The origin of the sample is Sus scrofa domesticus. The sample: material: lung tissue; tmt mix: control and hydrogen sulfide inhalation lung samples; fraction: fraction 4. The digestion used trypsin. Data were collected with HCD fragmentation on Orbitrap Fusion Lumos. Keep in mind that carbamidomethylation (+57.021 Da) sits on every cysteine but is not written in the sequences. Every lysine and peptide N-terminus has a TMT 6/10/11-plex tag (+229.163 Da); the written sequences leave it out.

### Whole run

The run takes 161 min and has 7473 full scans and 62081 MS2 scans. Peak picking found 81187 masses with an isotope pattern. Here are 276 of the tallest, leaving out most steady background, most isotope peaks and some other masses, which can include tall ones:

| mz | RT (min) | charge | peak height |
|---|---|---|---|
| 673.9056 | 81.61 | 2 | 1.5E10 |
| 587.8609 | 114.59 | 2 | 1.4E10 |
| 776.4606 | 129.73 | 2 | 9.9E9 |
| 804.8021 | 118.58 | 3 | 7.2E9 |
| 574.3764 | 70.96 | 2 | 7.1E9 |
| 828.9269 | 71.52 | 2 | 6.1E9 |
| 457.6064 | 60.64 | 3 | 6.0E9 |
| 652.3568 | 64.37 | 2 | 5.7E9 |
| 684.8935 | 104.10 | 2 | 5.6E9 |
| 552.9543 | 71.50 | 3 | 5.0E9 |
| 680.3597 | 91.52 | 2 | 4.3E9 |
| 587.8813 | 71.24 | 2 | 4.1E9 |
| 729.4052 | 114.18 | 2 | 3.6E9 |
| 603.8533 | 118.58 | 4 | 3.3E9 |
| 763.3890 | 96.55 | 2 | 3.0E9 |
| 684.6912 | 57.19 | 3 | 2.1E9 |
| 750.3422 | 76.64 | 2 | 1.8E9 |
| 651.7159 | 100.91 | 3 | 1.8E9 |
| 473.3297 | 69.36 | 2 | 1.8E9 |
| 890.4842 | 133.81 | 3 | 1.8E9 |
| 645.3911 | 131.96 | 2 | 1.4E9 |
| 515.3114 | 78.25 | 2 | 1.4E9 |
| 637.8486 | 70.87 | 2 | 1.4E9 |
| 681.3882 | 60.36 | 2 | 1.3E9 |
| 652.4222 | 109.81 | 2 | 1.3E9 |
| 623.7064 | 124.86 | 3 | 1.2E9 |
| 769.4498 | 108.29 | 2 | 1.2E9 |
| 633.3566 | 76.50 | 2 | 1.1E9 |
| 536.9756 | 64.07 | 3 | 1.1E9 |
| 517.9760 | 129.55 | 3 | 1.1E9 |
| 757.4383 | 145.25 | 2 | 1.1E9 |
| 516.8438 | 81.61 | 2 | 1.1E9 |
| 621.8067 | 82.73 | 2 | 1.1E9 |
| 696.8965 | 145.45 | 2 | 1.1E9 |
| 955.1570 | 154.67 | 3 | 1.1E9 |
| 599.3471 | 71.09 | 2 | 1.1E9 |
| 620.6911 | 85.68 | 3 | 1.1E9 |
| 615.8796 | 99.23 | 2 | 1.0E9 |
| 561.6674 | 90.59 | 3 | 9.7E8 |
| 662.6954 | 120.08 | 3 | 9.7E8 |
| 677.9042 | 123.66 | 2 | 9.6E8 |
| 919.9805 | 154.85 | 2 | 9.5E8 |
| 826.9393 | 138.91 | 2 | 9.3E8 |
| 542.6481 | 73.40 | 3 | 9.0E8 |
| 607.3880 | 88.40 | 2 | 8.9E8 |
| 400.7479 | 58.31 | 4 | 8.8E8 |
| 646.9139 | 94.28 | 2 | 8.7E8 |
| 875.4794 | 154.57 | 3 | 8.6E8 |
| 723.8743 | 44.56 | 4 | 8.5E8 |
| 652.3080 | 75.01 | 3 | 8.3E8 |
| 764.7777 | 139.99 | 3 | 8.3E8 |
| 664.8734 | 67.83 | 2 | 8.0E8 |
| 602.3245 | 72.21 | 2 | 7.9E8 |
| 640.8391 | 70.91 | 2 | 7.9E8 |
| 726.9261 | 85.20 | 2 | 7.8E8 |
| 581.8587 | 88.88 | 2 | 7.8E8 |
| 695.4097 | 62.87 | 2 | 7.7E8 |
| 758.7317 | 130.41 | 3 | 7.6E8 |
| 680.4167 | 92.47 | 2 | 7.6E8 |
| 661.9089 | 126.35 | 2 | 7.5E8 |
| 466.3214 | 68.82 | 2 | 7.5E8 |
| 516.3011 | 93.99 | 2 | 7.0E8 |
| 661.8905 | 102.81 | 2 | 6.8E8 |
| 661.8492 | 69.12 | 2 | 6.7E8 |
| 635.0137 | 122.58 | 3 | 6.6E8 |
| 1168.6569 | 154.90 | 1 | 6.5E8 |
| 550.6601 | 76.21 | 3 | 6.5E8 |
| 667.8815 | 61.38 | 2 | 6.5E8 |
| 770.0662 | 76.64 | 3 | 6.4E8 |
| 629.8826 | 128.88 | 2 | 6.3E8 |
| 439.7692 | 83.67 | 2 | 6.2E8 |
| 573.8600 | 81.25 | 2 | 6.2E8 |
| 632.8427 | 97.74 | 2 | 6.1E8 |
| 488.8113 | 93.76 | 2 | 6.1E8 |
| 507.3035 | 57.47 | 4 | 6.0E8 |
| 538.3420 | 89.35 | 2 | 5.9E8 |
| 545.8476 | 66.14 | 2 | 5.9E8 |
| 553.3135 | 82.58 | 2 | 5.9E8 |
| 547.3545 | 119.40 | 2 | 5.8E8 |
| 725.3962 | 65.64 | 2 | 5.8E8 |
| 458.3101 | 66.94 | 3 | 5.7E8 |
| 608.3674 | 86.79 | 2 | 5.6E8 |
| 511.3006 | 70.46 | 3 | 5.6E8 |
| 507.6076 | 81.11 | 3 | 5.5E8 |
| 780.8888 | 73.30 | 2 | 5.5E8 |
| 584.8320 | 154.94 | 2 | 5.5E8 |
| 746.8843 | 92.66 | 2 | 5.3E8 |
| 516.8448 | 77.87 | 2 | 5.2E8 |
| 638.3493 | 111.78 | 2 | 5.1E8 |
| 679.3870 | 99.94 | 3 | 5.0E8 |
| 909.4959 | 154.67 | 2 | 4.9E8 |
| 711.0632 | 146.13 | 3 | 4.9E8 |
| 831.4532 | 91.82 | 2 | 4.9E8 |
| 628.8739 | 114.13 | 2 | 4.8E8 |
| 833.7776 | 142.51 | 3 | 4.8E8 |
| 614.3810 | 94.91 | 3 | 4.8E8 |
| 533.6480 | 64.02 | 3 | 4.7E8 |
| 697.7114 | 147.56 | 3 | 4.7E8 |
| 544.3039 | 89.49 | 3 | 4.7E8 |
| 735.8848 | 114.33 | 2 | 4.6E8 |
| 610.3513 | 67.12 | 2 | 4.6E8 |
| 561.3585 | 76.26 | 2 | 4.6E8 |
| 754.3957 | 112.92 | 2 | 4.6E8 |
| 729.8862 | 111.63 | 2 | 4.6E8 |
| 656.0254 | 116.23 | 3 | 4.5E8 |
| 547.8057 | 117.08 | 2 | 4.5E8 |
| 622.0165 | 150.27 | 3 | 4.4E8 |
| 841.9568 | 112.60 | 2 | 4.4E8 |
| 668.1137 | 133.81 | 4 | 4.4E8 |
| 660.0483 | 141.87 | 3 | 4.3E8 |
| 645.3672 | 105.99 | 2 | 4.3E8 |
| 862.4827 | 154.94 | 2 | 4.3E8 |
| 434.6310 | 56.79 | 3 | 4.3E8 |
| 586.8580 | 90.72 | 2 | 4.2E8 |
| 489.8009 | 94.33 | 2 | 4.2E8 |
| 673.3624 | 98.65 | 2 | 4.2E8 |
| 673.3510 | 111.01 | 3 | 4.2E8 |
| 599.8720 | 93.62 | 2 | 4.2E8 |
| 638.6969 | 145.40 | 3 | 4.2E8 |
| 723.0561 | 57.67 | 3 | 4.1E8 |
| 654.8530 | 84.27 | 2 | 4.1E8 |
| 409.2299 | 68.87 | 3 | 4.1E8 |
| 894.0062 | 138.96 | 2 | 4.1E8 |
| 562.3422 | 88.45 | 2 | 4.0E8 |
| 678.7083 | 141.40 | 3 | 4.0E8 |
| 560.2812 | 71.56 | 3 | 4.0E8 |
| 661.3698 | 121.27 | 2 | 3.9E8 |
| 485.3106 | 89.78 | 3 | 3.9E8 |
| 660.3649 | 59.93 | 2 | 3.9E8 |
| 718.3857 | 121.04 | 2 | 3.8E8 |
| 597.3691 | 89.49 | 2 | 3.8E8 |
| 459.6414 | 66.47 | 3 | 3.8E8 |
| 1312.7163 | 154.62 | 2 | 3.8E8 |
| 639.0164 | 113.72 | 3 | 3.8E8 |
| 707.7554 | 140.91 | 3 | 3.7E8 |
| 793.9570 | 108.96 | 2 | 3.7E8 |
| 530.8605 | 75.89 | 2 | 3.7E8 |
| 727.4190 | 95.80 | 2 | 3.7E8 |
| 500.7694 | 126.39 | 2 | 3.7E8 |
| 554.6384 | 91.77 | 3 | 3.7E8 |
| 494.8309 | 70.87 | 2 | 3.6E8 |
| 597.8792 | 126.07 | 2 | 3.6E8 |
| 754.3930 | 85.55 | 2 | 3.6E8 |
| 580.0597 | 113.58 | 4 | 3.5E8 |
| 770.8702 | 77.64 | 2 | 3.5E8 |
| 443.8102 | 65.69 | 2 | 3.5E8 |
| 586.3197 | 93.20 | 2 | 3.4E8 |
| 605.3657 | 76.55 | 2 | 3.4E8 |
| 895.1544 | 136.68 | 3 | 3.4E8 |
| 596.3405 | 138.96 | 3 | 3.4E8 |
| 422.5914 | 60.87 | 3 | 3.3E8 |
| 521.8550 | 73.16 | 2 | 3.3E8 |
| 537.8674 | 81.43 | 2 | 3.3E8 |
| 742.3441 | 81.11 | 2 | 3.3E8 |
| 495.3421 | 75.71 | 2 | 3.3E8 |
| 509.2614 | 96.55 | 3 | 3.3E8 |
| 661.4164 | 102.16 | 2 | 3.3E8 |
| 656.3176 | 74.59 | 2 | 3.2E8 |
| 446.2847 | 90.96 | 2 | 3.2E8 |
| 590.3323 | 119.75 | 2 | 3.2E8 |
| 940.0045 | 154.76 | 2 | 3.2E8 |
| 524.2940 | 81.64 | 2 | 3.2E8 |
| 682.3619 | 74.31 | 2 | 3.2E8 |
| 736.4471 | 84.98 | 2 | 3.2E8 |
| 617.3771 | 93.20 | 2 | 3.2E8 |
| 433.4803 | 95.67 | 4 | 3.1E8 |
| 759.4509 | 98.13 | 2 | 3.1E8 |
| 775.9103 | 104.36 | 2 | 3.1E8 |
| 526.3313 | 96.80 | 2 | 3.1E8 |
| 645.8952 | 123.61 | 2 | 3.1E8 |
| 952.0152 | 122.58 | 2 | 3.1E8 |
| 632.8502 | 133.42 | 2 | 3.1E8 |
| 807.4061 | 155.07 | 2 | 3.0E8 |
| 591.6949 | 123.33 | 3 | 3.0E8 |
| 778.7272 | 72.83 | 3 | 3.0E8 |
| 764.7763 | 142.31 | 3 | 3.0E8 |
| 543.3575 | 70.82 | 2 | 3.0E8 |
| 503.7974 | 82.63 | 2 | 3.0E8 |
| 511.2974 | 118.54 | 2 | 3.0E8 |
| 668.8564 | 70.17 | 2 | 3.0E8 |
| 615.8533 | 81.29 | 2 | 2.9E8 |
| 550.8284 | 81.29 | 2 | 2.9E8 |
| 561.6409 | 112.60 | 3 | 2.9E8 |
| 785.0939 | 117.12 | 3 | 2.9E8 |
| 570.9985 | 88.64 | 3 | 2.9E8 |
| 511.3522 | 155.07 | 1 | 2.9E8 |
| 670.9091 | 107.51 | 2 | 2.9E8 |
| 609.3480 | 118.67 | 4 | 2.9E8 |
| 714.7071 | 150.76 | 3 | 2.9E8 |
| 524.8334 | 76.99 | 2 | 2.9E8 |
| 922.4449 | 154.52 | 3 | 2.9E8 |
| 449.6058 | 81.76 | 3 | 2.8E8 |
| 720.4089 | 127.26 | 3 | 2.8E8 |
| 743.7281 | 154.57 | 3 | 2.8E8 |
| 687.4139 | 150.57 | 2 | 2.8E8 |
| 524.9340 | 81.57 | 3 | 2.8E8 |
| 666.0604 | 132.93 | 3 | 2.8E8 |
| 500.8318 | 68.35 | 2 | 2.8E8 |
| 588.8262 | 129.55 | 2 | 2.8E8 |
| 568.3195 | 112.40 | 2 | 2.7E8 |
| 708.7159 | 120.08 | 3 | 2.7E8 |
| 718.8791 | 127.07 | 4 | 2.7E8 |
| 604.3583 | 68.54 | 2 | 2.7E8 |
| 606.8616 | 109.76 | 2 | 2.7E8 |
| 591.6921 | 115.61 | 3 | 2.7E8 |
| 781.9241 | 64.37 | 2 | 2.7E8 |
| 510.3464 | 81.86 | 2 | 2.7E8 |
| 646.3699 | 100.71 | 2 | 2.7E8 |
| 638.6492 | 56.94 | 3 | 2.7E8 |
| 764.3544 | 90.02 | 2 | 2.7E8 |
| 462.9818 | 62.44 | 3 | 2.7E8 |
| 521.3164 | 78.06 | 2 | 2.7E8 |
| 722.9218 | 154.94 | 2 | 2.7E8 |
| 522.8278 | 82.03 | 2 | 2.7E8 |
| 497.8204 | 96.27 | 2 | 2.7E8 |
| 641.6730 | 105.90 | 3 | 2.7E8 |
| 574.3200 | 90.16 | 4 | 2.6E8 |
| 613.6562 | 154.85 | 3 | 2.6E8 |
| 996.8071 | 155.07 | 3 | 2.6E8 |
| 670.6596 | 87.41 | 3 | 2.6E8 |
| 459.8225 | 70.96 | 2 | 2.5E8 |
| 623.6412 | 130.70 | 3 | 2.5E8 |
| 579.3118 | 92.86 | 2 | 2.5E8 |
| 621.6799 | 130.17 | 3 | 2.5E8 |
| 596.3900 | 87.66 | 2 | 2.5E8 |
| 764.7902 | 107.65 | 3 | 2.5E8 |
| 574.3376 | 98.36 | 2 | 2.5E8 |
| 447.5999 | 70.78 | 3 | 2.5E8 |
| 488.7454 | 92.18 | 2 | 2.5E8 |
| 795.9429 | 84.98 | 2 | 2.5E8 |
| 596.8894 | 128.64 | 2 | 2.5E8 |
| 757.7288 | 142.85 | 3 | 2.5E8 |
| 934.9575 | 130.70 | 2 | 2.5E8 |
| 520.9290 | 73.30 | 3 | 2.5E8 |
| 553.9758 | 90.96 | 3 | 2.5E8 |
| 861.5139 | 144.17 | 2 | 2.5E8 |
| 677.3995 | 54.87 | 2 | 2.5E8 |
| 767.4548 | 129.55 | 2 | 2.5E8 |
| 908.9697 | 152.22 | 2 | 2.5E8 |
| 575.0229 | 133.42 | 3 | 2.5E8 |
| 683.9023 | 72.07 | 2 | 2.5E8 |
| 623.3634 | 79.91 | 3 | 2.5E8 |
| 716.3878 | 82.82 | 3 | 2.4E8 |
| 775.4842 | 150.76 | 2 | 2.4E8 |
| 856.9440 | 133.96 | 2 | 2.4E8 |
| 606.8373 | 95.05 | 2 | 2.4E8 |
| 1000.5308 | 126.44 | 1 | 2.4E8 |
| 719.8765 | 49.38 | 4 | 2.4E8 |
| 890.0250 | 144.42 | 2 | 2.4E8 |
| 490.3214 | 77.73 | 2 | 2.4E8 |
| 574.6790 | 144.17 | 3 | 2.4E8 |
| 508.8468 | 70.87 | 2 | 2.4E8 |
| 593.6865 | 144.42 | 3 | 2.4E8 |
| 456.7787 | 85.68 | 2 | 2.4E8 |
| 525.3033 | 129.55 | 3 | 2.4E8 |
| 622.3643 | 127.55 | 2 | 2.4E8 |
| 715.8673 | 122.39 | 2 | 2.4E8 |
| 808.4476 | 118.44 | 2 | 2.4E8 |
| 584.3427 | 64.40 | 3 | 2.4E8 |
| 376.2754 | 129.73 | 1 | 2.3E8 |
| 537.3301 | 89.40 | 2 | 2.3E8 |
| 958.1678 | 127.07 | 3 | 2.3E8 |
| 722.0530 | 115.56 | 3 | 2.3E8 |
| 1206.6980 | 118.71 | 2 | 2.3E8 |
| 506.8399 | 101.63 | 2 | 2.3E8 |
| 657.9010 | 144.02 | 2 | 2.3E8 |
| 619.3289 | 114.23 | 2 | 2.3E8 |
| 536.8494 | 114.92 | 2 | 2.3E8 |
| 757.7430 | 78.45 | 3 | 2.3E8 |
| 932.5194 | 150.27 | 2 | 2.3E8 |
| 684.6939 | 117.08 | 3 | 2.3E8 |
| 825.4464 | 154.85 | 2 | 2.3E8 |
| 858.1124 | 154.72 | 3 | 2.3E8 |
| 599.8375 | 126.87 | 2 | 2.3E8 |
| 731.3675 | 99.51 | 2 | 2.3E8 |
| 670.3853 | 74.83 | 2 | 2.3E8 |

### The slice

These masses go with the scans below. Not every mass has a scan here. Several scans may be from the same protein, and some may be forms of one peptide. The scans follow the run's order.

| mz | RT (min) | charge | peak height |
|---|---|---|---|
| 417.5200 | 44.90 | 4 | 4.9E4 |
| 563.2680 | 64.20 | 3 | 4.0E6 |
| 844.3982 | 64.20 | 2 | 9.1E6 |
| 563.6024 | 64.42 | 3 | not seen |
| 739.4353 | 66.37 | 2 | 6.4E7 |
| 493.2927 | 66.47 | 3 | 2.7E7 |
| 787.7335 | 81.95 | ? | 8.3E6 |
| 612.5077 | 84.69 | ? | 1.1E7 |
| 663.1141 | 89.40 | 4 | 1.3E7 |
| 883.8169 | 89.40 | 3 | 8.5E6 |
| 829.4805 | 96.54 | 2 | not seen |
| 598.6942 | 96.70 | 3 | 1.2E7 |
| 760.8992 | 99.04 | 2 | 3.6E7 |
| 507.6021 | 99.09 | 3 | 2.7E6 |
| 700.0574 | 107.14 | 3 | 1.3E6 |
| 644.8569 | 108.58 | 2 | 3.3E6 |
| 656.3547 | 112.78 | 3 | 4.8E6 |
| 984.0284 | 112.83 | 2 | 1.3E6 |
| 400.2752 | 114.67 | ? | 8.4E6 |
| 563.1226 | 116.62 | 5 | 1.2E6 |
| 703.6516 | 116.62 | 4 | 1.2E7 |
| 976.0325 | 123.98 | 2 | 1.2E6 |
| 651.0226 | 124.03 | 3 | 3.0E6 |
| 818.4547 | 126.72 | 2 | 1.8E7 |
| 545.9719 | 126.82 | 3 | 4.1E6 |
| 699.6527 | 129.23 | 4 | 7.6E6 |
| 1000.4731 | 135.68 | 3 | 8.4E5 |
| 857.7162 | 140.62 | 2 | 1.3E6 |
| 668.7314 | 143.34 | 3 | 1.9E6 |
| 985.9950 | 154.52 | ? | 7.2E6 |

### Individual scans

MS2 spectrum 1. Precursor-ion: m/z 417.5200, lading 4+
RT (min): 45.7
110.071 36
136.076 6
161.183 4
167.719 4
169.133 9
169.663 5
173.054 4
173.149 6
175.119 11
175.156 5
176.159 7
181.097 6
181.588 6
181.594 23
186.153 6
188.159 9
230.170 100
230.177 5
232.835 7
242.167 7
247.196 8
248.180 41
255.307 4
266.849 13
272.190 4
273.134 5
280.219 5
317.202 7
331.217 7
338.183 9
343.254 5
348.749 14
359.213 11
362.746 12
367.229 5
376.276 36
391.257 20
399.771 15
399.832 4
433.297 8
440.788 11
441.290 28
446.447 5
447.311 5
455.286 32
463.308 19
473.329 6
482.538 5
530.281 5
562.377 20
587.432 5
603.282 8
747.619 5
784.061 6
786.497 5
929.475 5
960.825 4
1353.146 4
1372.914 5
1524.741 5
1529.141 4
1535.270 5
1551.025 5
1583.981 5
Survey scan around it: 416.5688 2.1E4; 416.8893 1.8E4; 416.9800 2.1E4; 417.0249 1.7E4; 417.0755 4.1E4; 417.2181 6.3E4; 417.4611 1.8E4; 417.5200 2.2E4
Matched peaks:
y1 +K	376.276
y2 +S	463.308
y3 +V	562.377
b1 +K	587.432
b2^2+ +H	362.746
b2^3+	242.167
b3^2+ +G	391.257
b4^2+ +Q	455.286
imm H	110.071
whole tag	230.170
First choice: KHGQPVVSK
How sure: 0.95

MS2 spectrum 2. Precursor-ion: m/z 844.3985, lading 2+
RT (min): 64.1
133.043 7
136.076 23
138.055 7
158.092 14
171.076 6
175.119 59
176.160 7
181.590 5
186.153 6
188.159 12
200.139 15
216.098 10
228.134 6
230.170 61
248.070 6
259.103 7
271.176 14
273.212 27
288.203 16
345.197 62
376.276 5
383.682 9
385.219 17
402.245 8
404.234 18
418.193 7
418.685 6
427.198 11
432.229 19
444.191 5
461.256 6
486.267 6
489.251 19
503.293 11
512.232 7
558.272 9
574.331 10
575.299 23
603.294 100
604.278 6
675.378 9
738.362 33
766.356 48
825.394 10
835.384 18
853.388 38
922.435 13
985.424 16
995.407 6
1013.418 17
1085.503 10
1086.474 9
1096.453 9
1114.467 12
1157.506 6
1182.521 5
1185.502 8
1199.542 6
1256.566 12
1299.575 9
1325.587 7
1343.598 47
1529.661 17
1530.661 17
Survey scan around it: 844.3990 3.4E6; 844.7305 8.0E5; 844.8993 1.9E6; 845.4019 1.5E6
Matched peaks:
y1 +R	175.119
y2 +I	288.203
y3 +N	402.245
y4 +T	503.293
y5 +A	574.331
y6 +T	675.378
y8 +SC	922.435
y9 +Y	1085.503
y10 +N	1199.542
y11 +G	1256.566
y12 +S	1343.598
b1 +D	345.197
b2 +S	432.229
b3 +G	489.251
b4 +N	603.294
b5 +Y	766.356
b6 +S	853.388
b7 +C	1013.418
b8 +T	1114.467
b9 +A	1185.502
y1-17	158.092
y2-17	271.176
y3-17	385.219
y4-17	486.267
y10-17	1182.521
y12-18	1325.587
b7-18	995.407
b8-18	1096.453
a2	404.234
a3	461.256
a4	575.299
a5	738.362
a6	825.394
a7	985.424
a8	1086.474
a9	1157.506
int NI-28	200.139
int TN	216.098
int NI	228.134
int SC	248.070
int SGN	259.103
imm C(cam)	133.043
imm Y	136.076
whole tag	230.170
First choice: DSGNYSCTATNIR
How sure: 0.99

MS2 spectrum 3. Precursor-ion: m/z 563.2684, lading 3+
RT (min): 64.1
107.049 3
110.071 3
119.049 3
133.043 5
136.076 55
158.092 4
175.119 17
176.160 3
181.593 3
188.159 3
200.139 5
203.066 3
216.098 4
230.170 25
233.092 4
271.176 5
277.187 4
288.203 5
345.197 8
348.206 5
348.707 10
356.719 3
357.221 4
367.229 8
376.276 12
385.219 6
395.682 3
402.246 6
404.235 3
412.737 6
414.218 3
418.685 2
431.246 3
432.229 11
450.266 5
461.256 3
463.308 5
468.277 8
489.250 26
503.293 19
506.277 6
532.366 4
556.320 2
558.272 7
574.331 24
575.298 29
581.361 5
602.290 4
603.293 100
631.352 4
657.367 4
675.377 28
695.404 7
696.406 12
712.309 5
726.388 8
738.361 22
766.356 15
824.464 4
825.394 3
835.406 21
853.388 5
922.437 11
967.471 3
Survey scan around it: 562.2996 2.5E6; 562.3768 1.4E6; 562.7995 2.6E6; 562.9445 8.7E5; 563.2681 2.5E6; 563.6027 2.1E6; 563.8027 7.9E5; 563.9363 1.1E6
The same neutral mass as scan 2, at another charge and at about the same time. The peaks in common include that scan's b6, y1, y2, y3, y4, y5, y6 and y8.
Matched peaks:
y1 +R	175.119
y2 +I	288.203
y3 +N	402.246
y4 +T	503.293
y5 +A	574.331
y6 +T	675.377
y7 +C	835.406
y8 +S	922.437
b1 +D	345.197
b2 +S	432.229
b3 +G	489.250
b4 +N	603.293
b5 +Y	766.356
b6 +S	853.388
y1-17	158.092
y2-17	271.176
y3-17	385.219
y5-18	556.320
y6-18	657.367
b2-18	414.218
a2	404.235
a3	461.256
a4	575.298
a5	738.361
a6	825.394
int TN	216.098
imm C(cam)	133.043
imm Y	136.076
whole tag	230.170
First choice: DSGNYSCTATNIR
How sure: 0.99

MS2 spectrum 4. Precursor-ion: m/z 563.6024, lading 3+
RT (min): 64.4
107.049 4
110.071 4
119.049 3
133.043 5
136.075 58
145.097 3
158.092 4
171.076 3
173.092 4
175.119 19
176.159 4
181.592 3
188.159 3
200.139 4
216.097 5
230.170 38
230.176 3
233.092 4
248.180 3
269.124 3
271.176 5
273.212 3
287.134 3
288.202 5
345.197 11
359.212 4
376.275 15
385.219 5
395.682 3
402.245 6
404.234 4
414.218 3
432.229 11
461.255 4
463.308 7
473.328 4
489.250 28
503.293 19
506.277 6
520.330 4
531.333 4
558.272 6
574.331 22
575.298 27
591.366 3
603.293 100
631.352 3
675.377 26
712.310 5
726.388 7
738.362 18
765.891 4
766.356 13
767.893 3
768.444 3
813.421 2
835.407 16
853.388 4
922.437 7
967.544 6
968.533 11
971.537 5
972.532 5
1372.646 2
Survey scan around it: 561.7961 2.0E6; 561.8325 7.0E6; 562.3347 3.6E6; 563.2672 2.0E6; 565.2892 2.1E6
Matched peaks:
y1 +R	175.119
y2 +I	288.202
y3 +N	402.245
y4 +T	503.293
y5 +A	574.331
y6 +T	675.377
y7 +C	835.407
y8 +S	922.437
b1 +D	345.197
b2 +S	432.229
b3 +G	489.250
b4 +N	603.293
b5 +Y	766.356
b6 +S	853.388
y1-17	158.092
y2-17	271.176
y3-17	385.219
b2-18	414.218
a2	404.234
a3	461.255
a4	575.298
a5	738.362
int TA-28	145.097
int TA	173.092
int TN	216.097
int ATN-18	269.124
int ATN	287.134
imm C(cam)	133.043
imm Y	136.075
whole tag	230.170
First choice: DSGNYSCTATNIR isolated at M+1
How sure: 0.99

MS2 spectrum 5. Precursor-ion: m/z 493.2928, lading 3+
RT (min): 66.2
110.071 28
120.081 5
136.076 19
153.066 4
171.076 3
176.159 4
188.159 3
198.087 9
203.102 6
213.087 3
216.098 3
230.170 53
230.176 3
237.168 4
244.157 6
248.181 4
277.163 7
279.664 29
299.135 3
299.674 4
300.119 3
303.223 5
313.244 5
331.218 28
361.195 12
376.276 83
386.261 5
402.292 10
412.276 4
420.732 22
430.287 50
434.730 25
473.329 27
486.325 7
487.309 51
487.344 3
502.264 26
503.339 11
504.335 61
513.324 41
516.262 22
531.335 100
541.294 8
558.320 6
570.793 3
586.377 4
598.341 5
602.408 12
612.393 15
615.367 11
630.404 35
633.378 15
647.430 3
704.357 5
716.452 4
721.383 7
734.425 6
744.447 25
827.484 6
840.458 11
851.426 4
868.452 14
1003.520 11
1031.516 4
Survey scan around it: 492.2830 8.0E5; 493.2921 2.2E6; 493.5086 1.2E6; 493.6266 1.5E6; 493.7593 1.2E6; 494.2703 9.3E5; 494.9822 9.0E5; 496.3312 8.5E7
Matched peaks:
y1 +K	376.276
y2 +Q	504.335
y3 +E	633.378
y4 +T	734.425
b1 +T	331.218
b2 +V	430.287
b3 +T	531.335
b4 +V	630.404
b5 +N	744.447
y2-18	486.325
y2-17	487.309
y2-17^2+	244.157
y3-18	615.367
b2-18	412.276
b3-18	513.324
b4-18	612.393
b6-18	827.484
a1	303.223
a2	402.292
a3	503.339
a4	602.408
a5	716.452
int NT-18	198.087
int NT	216.098
whole tag	230.170
First choice: TVTVNTEQK
How sure: 0.99
Probable second peptide in the scan: RGDYFYHSENPK, 4+, precursor 493.51. Ions: y2 473.329, b3 558.320, b4 721.383, b5 868.452, b6 1031.516

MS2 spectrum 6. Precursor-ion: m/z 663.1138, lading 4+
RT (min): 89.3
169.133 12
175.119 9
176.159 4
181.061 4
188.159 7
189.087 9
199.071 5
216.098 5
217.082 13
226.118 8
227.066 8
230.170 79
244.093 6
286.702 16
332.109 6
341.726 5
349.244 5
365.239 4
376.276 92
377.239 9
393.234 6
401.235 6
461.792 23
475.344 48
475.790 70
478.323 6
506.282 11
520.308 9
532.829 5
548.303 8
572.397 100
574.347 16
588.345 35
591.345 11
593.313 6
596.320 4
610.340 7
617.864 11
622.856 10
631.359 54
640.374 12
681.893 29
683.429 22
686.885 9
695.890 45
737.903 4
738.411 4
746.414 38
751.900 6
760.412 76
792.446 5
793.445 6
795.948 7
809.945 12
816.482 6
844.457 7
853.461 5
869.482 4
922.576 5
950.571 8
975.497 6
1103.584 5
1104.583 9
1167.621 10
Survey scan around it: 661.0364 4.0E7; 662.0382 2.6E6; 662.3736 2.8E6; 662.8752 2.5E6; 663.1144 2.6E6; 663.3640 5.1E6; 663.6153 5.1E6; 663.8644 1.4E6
Matched peaks:
y1 +K	376.276
y2 +V	475.344
y3 +P	572.397
y3^2+	286.702
b1 +F	377.239
b2 +E	506.282
b3 +S	593.313
b4 +K	950.571
b4^2+	475.790
b6^2+ +PQ	588.345
b8^2+ +SQ	695.890
b9^2+ +E	760.412
b10^2+ +V	809.945
b11^2+ +S	853.461
b13^2+ +ED	975.497
y4-17	683.429
b7-18^2+	622.856
b8-18^2+	686.885
b9-17^2+	751.900
b11-18^2+	844.457
a1	349.244
a4	922.576
int ES-28	189.087
int ES-18	199.071
int QS	216.098
int ES	217.082
int PQ	226.118
int DQ	244.093
int SED	332.109
whole tag	230.170
First choice: FESKPQSQEVSEDQPVK
How sure: 0.99

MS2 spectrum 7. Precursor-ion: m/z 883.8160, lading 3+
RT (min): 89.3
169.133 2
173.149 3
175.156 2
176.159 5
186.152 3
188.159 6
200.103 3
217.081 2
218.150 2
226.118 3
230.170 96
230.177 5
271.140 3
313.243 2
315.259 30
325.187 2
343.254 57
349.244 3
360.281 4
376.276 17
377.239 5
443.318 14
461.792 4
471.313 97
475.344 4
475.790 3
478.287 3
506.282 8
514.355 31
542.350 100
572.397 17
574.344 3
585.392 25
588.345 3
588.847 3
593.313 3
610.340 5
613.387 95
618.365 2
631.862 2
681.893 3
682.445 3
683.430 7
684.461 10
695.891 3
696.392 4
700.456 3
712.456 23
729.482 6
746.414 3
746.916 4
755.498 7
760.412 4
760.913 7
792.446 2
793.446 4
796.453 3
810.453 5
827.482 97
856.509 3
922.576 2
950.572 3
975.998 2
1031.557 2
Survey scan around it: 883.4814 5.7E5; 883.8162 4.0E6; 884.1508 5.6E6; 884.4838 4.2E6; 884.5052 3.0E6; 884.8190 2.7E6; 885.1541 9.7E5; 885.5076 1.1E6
Same neutral mass as scan 6, at another charge and at about the same time. Recurring here: that scan's b4, b4^2+, b6^2+, b8^2+, b9^2+, y1, y2 and y3.
Matched peaks:
y1 +K	376.276
y2 +V	475.344
y3 +P	572.397
y4 +Q	700.456
y7 +SED	1031.557
b1 +F	377.239
b2 +E	506.282
b3 +S	593.313
b4 +K	950.572
b4^2+	475.790
b6^2+ +PQ	588.345
b7^2+ +S	631.862
b8^2+ +Q	695.891
b9^2+ +E	760.412
y4-18	682.445
y4-17	683.430
a1	349.244
a2	478.287
a4	922.576
whole tag	230.170
b6^2+ isotope	588.847
b8^2+ isotope	696.392
b9^2+ isotope	760.913
First choice: FESKPQSQEVSEDQPVK
How sure: 0.90

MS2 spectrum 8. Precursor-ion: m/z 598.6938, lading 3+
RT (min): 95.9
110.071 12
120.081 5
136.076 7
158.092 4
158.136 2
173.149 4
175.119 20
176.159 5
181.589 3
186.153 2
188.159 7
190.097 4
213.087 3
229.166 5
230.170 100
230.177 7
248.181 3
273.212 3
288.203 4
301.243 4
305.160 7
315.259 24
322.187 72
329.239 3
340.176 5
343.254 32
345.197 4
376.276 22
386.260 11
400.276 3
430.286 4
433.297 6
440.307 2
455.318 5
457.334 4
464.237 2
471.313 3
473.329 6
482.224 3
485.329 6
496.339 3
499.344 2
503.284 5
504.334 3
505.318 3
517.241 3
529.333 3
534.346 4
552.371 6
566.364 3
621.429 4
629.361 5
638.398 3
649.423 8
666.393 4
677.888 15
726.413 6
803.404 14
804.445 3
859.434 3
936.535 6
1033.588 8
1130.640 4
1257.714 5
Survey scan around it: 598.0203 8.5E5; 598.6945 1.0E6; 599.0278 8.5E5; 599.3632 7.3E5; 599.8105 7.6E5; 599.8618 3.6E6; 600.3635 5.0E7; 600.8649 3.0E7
Matched peaks:
y1 +R	175.119
y2 +F	322.187
y7	803.404
y9 +PK	1257.714
y9^2+	629.361
y10^2+ +P	677.888
y11^2+ +P	726.413
b1 +L	343.254
b2 +P	440.307
b5^2+ +PPK	496.339
y1-17	158.092
y2-17	305.160
y4-17	517.241
a1	315.259
int PATPD	482.224
int PPK	552.371
int PPPK	649.423
imm F	120.081
whole tag	230.170
First choice: LPPPKPATPDFR
How sure: 0.99

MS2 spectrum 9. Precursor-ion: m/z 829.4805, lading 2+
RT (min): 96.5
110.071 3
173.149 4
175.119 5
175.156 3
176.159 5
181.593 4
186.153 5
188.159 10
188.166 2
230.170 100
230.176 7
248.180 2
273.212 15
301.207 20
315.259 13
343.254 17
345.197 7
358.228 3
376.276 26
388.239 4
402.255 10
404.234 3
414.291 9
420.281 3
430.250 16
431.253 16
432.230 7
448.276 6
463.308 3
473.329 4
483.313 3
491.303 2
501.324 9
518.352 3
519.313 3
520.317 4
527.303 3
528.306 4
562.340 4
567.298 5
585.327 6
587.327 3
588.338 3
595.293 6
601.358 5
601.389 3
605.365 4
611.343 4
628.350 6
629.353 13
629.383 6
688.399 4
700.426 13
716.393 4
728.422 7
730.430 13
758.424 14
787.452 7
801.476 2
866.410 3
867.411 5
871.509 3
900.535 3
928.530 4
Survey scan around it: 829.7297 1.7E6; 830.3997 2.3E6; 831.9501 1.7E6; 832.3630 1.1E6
Matched peaks:
y1 +K	376.276
y2 +D	491.303
y3 +A	562.340
y5 +PA	730.430
y6 +G	787.452
y7 +L	900.535
b1 +L	343.254
b2 +A	414.291
b3 +S	501.324
b4 +Q	629.383
b5 +E	758.424
b6 +L	871.509
b7 +G	928.530
b3-18	483.313
a1	315.259
a3	473.329
a4	601.389
whole tag	230.170
First choice: LASQELGPAADK
How sure: 0.99

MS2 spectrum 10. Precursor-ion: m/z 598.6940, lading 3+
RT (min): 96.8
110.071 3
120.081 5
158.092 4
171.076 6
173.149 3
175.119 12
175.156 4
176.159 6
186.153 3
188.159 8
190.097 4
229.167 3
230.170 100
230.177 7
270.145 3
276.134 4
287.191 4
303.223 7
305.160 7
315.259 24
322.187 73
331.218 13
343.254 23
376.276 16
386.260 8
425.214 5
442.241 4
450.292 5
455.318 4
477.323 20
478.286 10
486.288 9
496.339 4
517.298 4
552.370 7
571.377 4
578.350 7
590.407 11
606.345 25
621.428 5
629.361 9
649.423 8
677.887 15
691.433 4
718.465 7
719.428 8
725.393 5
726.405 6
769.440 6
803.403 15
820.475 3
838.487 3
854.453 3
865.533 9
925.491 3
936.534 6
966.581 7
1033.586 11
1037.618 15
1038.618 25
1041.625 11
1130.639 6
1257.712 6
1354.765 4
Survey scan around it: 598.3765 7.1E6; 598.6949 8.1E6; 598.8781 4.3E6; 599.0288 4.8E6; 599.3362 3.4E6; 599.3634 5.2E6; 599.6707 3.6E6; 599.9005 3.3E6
Same precursor as scan 8. Recurring here: scan 8's b1, b5^2+, y1, y2, y7, y9, y9^2+ and y10^2+.
Matched peaks:
y1 +R	175.119
y2 +F	322.187
y7	803.403
y9 +PK	1257.712
y9^2+	629.361
y10 +P	1354.765
y10^2+	677.887
b1 +L	343.254
b5^2+	496.339
y1-17	158.092
y2-17	305.160
b7-18^2+	571.377
a1	315.259
int PAT	270.145
int PPK	552.370
int PPPK	649.423
imm F	120.081
whole tag	230.170
First choice: LPPPKPATPDFR
How sure: 0.99

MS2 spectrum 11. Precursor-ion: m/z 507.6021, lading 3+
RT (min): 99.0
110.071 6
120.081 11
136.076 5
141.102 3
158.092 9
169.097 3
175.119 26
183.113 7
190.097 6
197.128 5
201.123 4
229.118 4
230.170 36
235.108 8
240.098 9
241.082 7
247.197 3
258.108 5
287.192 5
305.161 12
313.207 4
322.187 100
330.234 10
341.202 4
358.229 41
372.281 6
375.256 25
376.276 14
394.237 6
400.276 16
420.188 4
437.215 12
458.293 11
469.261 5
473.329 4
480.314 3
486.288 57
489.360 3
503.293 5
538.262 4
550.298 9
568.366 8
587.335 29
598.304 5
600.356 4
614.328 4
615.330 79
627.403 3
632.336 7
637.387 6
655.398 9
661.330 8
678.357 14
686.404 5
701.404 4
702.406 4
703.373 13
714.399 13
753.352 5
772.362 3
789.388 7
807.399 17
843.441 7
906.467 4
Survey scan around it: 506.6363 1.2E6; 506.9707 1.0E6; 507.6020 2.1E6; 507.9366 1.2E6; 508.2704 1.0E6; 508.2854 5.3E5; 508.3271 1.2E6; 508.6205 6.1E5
Matched peaks:
y1 +R	175.119
y2 +F	322.187
y3 +D	437.215
y4 +L	550.298
y5 +Q	678.357
y6 +E	807.399
y7 +V	906.467
b1 +Q	358.229
b2 +Q	486.288
b3 +E	615.330
b4 +V	714.399
b5 +E	843.441
y1-17	158.092
y2-17	305.161
y3-17	420.188
y5-17	661.330
y6-18	789.388
b2-17	469.261
b3-17	598.304
a1	330.234
a2	458.293
a3	587.335
a4	686.404
int EV-28	201.123
int EV	229.118
int QE-18	240.098
int QE	258.108
imm F	120.081
whole tag	230.170
First choice: QQEVEQLDFR
How sure: 0.99

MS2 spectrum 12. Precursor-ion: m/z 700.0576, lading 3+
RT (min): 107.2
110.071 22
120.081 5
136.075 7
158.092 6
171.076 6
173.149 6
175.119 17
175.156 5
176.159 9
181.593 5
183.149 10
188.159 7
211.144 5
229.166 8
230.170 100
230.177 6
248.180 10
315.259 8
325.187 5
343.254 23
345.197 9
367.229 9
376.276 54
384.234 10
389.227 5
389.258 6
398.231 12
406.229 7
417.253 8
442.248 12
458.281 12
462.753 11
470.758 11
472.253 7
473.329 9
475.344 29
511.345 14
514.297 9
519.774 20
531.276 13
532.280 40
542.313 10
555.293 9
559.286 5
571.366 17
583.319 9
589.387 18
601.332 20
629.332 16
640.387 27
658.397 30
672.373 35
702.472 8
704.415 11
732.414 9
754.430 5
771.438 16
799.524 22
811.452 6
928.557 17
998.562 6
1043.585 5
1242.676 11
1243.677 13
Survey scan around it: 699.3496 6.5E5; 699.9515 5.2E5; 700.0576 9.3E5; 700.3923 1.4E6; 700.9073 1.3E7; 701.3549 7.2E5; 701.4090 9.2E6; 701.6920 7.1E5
Matched peaks:
y1 +K	376.276
y2 +V	475.344
y3 +N	589.387
y4 +L	702.472
y5 +P	799.524
b1 +L	343.254
b3 +PA	511.345
b4 +E	640.387
b5 +N	754.430
b6 +G	811.452
a1	315.259
int PLN	325.187
whole tag	230.170
First choice: LPAENGSSNAEPLNVK
How sure: 0.99

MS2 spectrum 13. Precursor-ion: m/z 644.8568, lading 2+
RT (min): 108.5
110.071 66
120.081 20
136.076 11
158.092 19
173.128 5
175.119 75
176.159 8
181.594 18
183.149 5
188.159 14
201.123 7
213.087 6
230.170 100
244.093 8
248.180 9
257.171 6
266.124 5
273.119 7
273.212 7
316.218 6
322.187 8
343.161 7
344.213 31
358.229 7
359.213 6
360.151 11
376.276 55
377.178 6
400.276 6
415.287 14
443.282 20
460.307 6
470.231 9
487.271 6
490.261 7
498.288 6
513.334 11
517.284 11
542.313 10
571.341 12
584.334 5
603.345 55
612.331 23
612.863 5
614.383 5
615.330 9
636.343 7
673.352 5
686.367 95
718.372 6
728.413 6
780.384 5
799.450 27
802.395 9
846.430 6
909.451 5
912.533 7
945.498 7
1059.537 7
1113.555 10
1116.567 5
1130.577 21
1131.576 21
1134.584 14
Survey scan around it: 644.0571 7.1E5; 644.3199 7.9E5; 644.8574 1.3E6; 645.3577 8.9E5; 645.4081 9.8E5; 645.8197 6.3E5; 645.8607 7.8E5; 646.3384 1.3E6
Matched peaks:
y1 +R	175.119
y3 +SD	377.178
y4 +L	490.261
y5 +L	603.345
y6 +D	718.372
y7 +Q	846.430
y8 +V	945.498
b1 +N	344.213
b2 +V	443.282
b3 +Q	571.341
b4 +D	686.367
b5 +L	799.450
b6 +L	912.533
y1-17	158.092
y2-17	273.119
y3-17	360.151
a1	316.218
a2	415.287
p-17^2+	636.343
int LS-28	173.128
int LS	201.123
int QD	244.093
int VQD	343.161
whole tag	230.170
First choice: NVQDLLSDR
How sure: 0.99

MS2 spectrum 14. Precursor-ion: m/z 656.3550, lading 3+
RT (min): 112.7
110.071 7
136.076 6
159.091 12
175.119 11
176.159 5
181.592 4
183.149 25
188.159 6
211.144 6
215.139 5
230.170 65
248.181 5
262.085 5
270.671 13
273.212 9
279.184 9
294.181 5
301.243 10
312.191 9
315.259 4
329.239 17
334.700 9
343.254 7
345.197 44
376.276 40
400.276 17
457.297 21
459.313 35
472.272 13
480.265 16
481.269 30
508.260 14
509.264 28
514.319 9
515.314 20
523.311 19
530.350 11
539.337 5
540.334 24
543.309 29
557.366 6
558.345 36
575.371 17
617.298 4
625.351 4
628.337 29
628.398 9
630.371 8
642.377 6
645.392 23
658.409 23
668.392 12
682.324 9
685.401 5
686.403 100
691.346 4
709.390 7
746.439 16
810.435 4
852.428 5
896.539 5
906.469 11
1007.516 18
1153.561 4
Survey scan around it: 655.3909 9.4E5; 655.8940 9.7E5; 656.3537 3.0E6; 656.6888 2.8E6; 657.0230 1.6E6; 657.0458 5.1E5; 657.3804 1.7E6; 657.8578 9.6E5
Matched peaks:
y1 +K	376.276
y2 +M[Oxidation]	523.311
y3 +W	709.390
y4 +T	810.435
b1 +V	329.239
b2 +A	400.276
b3 +G	457.297
b4 +T	558.345
b5 +Q	686.403
b7 +PI	896.539
y2-64	459.313
y3-64	645.392
y4-64	746.439
y5-64	906.469
y6-64	1007.516
b4-18	540.334
b5-18	668.392
a1	301.243
a4	530.350
a5	658.409
int PIT-18	294.181
int PIT	312.191
imm W	159.091
whole tag	230.170
First choice: VAGTQPITCTWM[Oxidation]K
How sure: 0.99

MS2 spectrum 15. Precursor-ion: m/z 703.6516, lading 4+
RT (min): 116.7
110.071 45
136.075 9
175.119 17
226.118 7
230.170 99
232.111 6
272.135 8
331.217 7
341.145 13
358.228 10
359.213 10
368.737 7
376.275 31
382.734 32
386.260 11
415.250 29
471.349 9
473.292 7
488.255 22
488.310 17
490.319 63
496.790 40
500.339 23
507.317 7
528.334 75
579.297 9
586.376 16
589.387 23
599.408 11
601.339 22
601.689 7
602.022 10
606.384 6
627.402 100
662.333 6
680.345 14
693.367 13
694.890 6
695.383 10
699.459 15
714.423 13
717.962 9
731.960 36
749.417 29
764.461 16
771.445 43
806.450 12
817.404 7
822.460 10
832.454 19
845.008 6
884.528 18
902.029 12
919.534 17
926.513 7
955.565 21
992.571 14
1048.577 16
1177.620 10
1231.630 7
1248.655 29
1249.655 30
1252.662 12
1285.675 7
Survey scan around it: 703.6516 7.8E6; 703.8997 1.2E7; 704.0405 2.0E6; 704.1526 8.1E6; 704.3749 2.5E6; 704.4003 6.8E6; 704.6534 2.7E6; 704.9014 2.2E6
Matched peaks:
y1 +K	376.275
y2 +N	490.319
y3 +V	589.387
y4 +C	749.417
b1 +Q	358.228
b2 +G	415.250
b3 +I	528.334
b4 +V	627.402
b5 +H	764.461
b5^2+	382.734
b7 +LD	992.571
b7^2+	496.790
b9^2+ +LK	731.960
b9^3+	488.310
b11^2+ +PE	845.008
b12^2+ +N	902.029
b12^3+	601.689
y2-17	473.292
y5-64	832.454
y9-64	1285.675
a3	500.339
a4	599.408
int PEN	341.145
int LK	471.349
int DLK	586.376
int LDLK	699.459
imm H	110.071
whole tag	230.170
b12^3+ isotope	602.022
First choice: QGIVHLDLKPENIM[Oxidation]CVNK
How sure: 0.99

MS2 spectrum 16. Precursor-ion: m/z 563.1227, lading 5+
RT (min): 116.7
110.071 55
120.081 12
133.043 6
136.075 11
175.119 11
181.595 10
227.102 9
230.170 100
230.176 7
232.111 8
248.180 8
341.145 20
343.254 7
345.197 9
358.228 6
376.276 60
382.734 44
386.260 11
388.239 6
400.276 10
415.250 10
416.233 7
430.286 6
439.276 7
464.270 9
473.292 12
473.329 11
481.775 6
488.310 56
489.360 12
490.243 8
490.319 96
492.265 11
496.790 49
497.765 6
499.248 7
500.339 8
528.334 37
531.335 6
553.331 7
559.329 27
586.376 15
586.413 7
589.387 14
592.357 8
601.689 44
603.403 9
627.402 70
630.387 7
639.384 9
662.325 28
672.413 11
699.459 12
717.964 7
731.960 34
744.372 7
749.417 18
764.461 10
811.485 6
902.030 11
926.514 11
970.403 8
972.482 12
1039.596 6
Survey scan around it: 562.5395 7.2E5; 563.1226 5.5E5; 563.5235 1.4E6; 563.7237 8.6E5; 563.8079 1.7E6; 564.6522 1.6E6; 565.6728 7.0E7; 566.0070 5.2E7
Same neutral mass as scan 15, at another charge and at about the same time. The peaks in common include scan 15's b9^2+, b9^3+, b12^2+, b12^3+, y1, y2, y3 and y4.
Matched peaks:
y1 +K	376.276
y2 +N	490.319
y3 +V	589.387
y4 +C	749.417
b1 +Q	358.228
b2 +G	415.250
b3 +I	528.334
b4 +V	627.402
b5 +H	764.461
b5^2+	382.734
b6^2+ +L	439.276
b7^2+ +D	496.790
b8^2+ +L	553.331
b9^2+ +K	731.960
b9^3+	488.310
b12^2+ +PEN	902.030
b12^3+	601.689
b13^3+ +I	639.384
y2-17	473.292
a3	500.339
int PE	227.102
int PEN	341.145
int DLK	586.376
int LDLK	699.459
imm H	110.071
imm C(cam)	133.043
whole tag	230.170
First choice: QGIVHLDLKPENIM[Oxidation]CVNK
How sure: 0.99

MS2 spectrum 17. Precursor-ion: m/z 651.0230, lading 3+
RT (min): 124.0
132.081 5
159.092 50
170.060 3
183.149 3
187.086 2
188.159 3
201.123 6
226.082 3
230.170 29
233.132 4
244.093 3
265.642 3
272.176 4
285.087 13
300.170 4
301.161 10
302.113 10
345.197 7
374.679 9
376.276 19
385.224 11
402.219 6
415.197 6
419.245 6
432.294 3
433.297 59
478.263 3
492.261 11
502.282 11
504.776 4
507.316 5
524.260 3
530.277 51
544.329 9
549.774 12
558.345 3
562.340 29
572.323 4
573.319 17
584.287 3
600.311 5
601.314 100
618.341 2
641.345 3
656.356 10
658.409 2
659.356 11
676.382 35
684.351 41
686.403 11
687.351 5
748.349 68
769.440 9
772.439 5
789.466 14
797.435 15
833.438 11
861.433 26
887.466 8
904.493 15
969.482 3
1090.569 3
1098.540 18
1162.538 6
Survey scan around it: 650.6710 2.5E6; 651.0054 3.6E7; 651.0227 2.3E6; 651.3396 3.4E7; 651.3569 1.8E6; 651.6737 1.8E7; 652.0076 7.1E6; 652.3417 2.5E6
Relative to scan 14, the neutral mass is about 16.00 Da lighter. Recurring here: that scan's b4, b5 and y1. Moved by the same mass: that scan's y2 to 507.316.
Matched peaks:
y1 +K	376.276
y2 +M	507.316
b4	558.345
b5 +Q	686.403
y3-17	676.382
a5	658.409
imm W	159.092
whole tag	230.170
First choice: VAGTQPITCTWMK
How sure: 0.90
Probable second peptide in the scan: DGQAM[Oxidation]LWDLNEGK, 3+, precursor 651.01. Ions: b2 402.219, y2 433.297, b3 530.277, y3 562.340, b4 601.314, b5 748.349, y5 789.466, b6 861.433, y6 904.493, y7 1090.569, b8 1162.538

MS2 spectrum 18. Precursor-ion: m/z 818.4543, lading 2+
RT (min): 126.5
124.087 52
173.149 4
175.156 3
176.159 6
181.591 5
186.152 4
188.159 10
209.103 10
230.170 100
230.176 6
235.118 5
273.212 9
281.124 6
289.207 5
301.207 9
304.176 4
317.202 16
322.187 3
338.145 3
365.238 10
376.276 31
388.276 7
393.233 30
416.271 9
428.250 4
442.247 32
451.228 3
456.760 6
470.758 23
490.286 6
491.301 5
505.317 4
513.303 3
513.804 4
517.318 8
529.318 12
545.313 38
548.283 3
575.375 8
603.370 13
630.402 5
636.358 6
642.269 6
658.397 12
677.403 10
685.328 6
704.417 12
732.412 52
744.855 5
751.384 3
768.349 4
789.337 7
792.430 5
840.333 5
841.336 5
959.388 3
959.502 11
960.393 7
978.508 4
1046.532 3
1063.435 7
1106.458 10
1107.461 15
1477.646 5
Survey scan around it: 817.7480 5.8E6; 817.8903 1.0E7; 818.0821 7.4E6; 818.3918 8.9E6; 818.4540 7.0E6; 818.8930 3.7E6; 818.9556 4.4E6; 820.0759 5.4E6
Matched peaks:
y1 +K	376.276
y2 +D	491.301
y4 +SV	677.403
y5 +D	792.430
y6 +W	978.508
b1 +S	317.202
b2 +V	416.271
b3 +E	545.313
b4 +I	658.397
b6 +WD	959.502
b7 +S	1046.532
a1	289.207
a2	388.276
a3	517.318
a4	630.402
whole tag	230.170
First choice: SVEIWDSVDK
How sure: 0.99

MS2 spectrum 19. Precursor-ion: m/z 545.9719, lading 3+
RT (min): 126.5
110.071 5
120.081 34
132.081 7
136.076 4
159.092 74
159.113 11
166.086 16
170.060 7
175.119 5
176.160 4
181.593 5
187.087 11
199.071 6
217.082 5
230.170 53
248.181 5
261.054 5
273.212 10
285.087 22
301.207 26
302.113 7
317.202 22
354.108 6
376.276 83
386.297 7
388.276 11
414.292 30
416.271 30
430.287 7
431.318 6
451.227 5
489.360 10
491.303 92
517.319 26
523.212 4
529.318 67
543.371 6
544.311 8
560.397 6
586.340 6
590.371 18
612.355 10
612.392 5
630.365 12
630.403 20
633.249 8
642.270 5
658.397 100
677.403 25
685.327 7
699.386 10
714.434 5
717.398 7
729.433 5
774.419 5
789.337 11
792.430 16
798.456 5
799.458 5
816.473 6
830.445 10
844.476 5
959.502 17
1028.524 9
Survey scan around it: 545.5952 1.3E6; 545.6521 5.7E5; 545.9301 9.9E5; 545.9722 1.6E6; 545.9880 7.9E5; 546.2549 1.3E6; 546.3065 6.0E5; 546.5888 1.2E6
Same neutral mass as scan 18, in a different charge state and at about the same time. The peaks in common include that scan's b1, b2, b4, b6, y1, y2, y4 and y5.
Matched peaks:
y1 +K	376.276
y2 +D	491.303
y3 +V	590.371
y4 +S	677.403
y5 +D	792.430
b1 +S	317.202
b2 +V	416.271
b4 +EI	658.397
b5 +W	844.476
b6 +D	959.502
y5-18	774.419
b7-18	1028.524
a2	388.276
a3	517.319
a4	630.403
int WD	302.113
imm W	159.092
whole tag	230.170
First choice: SVEIWDSVDK
How sure: 0.99

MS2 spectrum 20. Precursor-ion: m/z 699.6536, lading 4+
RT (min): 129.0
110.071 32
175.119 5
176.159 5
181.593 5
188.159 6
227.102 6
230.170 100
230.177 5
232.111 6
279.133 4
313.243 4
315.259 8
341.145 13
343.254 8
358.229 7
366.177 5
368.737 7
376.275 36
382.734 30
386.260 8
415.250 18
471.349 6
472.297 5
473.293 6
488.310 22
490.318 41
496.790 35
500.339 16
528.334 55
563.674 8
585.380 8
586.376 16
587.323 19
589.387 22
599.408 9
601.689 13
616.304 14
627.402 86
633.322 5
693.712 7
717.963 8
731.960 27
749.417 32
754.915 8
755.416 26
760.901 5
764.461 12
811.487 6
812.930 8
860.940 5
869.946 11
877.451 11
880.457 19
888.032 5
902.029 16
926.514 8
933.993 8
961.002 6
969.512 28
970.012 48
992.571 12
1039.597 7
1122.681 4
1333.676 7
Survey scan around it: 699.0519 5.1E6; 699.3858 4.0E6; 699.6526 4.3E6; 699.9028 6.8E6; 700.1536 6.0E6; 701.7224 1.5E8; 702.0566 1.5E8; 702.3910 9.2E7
Compared with scan 16, the neutral mass is about 15.99 Da lighter. Shared peaks include that scan's b9^2+, b9^3+, b12^2+, b12^3+, y1, y2, y3 and y4.
Matched peaks:
y1 +K	376.275
y2 +N	490.318
y3 +V	589.387
y4 +C	749.417
y5 +M	880.457
y9	1333.676
b1 +Q	358.229
b2 +G	415.250
b3 +I	528.334
b4 +V	627.402
b5 +H	764.461
b5^2+	382.734
b7 +LD	992.571
b7^2+	496.790
b9^2+ +LK	731.960
b9^3+	488.310
b11^3+ +PE	563.674
b12^2+ +N	902.029
b12^3+	601.689
y2-17	473.293
a3	500.339
a4	599.408
int PE	227.102
int PEN	341.145
int HLD	366.177
int LK	471.349
int DLK	586.376
imm H	110.071
whole tag	230.170
First choice: QGIVHLDLKPENIMCVNK
How sure: 0.99

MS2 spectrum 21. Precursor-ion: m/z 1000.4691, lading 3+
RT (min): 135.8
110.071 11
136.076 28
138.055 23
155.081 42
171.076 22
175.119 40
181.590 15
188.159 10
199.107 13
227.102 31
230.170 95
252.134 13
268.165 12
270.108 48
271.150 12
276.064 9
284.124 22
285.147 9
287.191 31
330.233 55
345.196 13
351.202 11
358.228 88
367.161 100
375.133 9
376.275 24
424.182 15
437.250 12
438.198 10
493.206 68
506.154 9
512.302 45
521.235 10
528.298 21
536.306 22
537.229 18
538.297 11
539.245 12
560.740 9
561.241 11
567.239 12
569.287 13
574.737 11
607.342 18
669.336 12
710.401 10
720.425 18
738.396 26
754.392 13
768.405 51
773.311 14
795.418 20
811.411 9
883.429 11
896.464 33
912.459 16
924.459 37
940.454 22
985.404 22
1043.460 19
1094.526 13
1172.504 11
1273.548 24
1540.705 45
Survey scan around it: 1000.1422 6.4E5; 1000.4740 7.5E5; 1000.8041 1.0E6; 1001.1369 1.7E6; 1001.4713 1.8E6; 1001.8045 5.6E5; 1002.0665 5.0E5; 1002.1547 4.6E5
Matched peaks:
y1 +K	376.275
y2 +C	536.306
y3 +A	607.342
y4 +L	720.425
b1 +D	345.196
b3 +SH	569.287
b3^2+	285.147
b7	985.404
b7^2+	493.206
b8^2+ +Y	574.737
imm H	110.071
imm Y	136.076
whole tag	230.170
First choice: DSHEDGDYYEVDIN[Deamidated]GPEILACK isolated at M+1
How sure: 0.75

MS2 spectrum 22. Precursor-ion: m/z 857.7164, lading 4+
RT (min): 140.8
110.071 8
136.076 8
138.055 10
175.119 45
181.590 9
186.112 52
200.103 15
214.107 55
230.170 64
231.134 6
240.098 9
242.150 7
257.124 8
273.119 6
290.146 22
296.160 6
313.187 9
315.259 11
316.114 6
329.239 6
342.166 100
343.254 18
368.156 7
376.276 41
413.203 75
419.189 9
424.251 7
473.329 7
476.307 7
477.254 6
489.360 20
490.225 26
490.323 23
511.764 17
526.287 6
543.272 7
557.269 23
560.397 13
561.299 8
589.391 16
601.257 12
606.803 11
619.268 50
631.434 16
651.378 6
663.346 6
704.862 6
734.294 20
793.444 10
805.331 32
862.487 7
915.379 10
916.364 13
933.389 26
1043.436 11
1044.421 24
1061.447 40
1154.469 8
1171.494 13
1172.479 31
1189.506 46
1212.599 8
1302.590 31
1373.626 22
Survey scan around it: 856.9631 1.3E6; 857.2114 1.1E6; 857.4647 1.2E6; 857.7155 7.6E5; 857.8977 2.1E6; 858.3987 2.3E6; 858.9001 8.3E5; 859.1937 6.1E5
Matched peaks:
y1 +K	376.276
y2 +I	489.360
y3 +A	560.397
y4 +A	631.434
b2 +GH	424.251
b4 +LN	651.378
b7^2+ +STN	477.254
b8^2+ +C	557.269
b9 +V	1212.599
b9^2+	606.803
b10^2+ +I	663.346
b11-18^2+	704.862
imm H	110.071
whole tag	230.170
First choice: GHLNSTNCVITQPLTGELVVESSEAAIK isolated at M+2
How sure: 0.90

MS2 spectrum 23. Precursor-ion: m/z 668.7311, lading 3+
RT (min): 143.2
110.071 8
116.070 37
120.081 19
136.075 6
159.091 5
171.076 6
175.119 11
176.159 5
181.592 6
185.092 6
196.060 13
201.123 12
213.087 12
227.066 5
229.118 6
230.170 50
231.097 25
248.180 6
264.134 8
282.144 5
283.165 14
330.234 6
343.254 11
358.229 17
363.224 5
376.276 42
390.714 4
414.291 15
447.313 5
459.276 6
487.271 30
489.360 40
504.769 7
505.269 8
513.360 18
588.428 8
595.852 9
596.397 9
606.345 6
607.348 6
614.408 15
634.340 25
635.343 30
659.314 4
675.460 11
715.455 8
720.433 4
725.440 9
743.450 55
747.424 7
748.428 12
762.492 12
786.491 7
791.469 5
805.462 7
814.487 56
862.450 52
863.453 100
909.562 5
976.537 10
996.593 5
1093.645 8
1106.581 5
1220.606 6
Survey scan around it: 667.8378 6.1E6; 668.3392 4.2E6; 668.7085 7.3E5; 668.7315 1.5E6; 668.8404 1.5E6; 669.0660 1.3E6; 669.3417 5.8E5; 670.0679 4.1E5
Matched peaks:
y1 +K	376.276
y2 +L	489.360
y3 +V	588.428
y4 +S	675.460
y5 +S	762.492
y6 +F	909.562
y7 +S	996.593
y8 +P	1093.645
y9^2+ +P	595.852
b1 +L	343.254
b2 +A	414.291
b3 +V	513.360
b4 +T	614.408
b5 +E	743.450
b6 +A	814.487
b4-18	596.397
b5-18	725.440
a5	715.455
a6	786.491
int PPS-18	264.134
int PPS	282.144
imm F	120.081
whole tag	230.170
First choice: LAVTEAPPSFSSVLK
How sure: 0.99

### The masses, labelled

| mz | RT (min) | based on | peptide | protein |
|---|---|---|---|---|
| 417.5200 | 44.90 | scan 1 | KHGQPVVSK | Myosin light chain kinase, smooth muscle (A0A8D1CAG3) |
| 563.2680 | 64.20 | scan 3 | DSGNYSCTATNIR | Myosin light chain kinase, smooth muscle (A0A8D1CAG3) |
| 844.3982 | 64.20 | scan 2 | DSGNYSCTATNIR | Myosin light chain kinase, smooth muscle (A0A8D1CAG3) |
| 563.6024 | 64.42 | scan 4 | DSGNYSCTATNIR isolated at M+1 | Myosin light chain kinase, smooth muscle (A0A8D1CAG3) |
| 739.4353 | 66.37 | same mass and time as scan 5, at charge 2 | TVTVNTEQK | Myosin light chain kinase, smooth muscle (A0A8D1CAG3) |
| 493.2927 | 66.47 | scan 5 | TVTVNTEQK | Myosin light chain kinase, smooth muscle (A0A8D1CAG3) |
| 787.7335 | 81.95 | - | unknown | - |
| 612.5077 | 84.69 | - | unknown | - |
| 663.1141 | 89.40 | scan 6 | FESKPQSQEVSEDQPVK | Myosin light chain kinase, smooth muscle (A0A8D1CAG3) |
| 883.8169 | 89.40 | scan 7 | FESKPQSQEVSEDQPVK | Myosin light chain kinase, smooth muscle (A0A8D1CAG3) |
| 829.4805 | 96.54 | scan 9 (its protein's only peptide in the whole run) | LASQELGPAADK | BICD2 (rests on one peptide) |
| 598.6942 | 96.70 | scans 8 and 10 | LPPPKPATPDFR | Myosin light chain kinase, smooth muscle (A0A8D1CAG3) |
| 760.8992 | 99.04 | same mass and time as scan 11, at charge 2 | QQEVEQLDFR | Myosin light chain kinase, smooth muscle (A0A8D1CAG3) |
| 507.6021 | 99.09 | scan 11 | QQEVEQLDFR | Myosin light chain kinase, smooth muscle (A0A8D1CAG3) |
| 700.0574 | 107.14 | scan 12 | LPAENGSSNAEPLNVK | Myosin light chain kinase, smooth muscle (A0A8D1CAG3) |
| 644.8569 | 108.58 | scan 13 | NVQDLLSDR | Myosin light chain kinase, smooth muscle (A0A8D1CAG3) |
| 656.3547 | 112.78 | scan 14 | VAGTQPITCTWM[Oxidation]K | Myosin light chain kinase, smooth muscle (A0A8D1CAG3) |
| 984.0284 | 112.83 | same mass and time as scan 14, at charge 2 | VAGTQPITCTWM[Oxidation]K | Myosin light chain kinase, smooth muscle (A0A8D1CAG3) |
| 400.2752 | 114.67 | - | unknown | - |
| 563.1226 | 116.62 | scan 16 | QGIVHLDLKPENIM[Oxidation]CVNK | Myosin light chain kinase, smooth muscle (A0A8D1CAG3) |
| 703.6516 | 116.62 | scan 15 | QGIVHLDLKPENIM[Oxidation]CVNK | Myosin light chain kinase, smooth muscle (A0A8D1CAG3) |
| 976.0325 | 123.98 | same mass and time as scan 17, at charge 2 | VAGTQPITCTWMK | Myosin light chain kinase, smooth muscle (A0A8D1CAG3) |
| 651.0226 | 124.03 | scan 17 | VAGTQPITCTWMK | Myosin light chain kinase, smooth muscle (A0A8D1CAG3) |
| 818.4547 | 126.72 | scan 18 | SVEIWDSVDK | Myosin light chain kinase, smooth muscle (A0A8D1CAG3) |
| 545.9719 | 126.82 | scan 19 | SVEIWDSVDK | Myosin light chain kinase, smooth muscle (A0A8D1CAG3) |
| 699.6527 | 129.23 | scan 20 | QGIVHLDLKPENIMCVNK | Myosin light chain kinase, smooth muscle (A0A8D1CAG3) |
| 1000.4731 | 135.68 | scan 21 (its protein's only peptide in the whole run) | DSHEDGDYYEVDIN[Deamidated]GPEILACK isolated at M+1 (uncertain) | BICD2, if the peptide is right (rests on one peptide) |
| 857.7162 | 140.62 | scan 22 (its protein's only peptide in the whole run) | GHLNSTNCVITQPLTGELVVESSEAAIK isolated at M+2 | VPS26C (rests on one peptide) |
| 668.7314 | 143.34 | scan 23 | LAVTEAPPSFSSVLK | Myosin light chain kinase, smooth muscle (A0A8D1CAG3) |
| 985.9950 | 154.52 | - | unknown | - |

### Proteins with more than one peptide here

- Scans 1, 2, 3, 4, 5, 6, 7, 8, 10, 11, 12, 13, 14, 15, 16, 17, 18, 19, 20 and 23: 12 peptides of Myosin light chain kinase, smooth muscle (A0A8D1CAG3). These scans cover residues 130-138, 416-432, 481-493, 507-521, 888-897, 970-981, 990-1005, 1344-1356, 1450-1459, 1473-1481, 1534-1542 and 1662-1679 of its 1999 residues.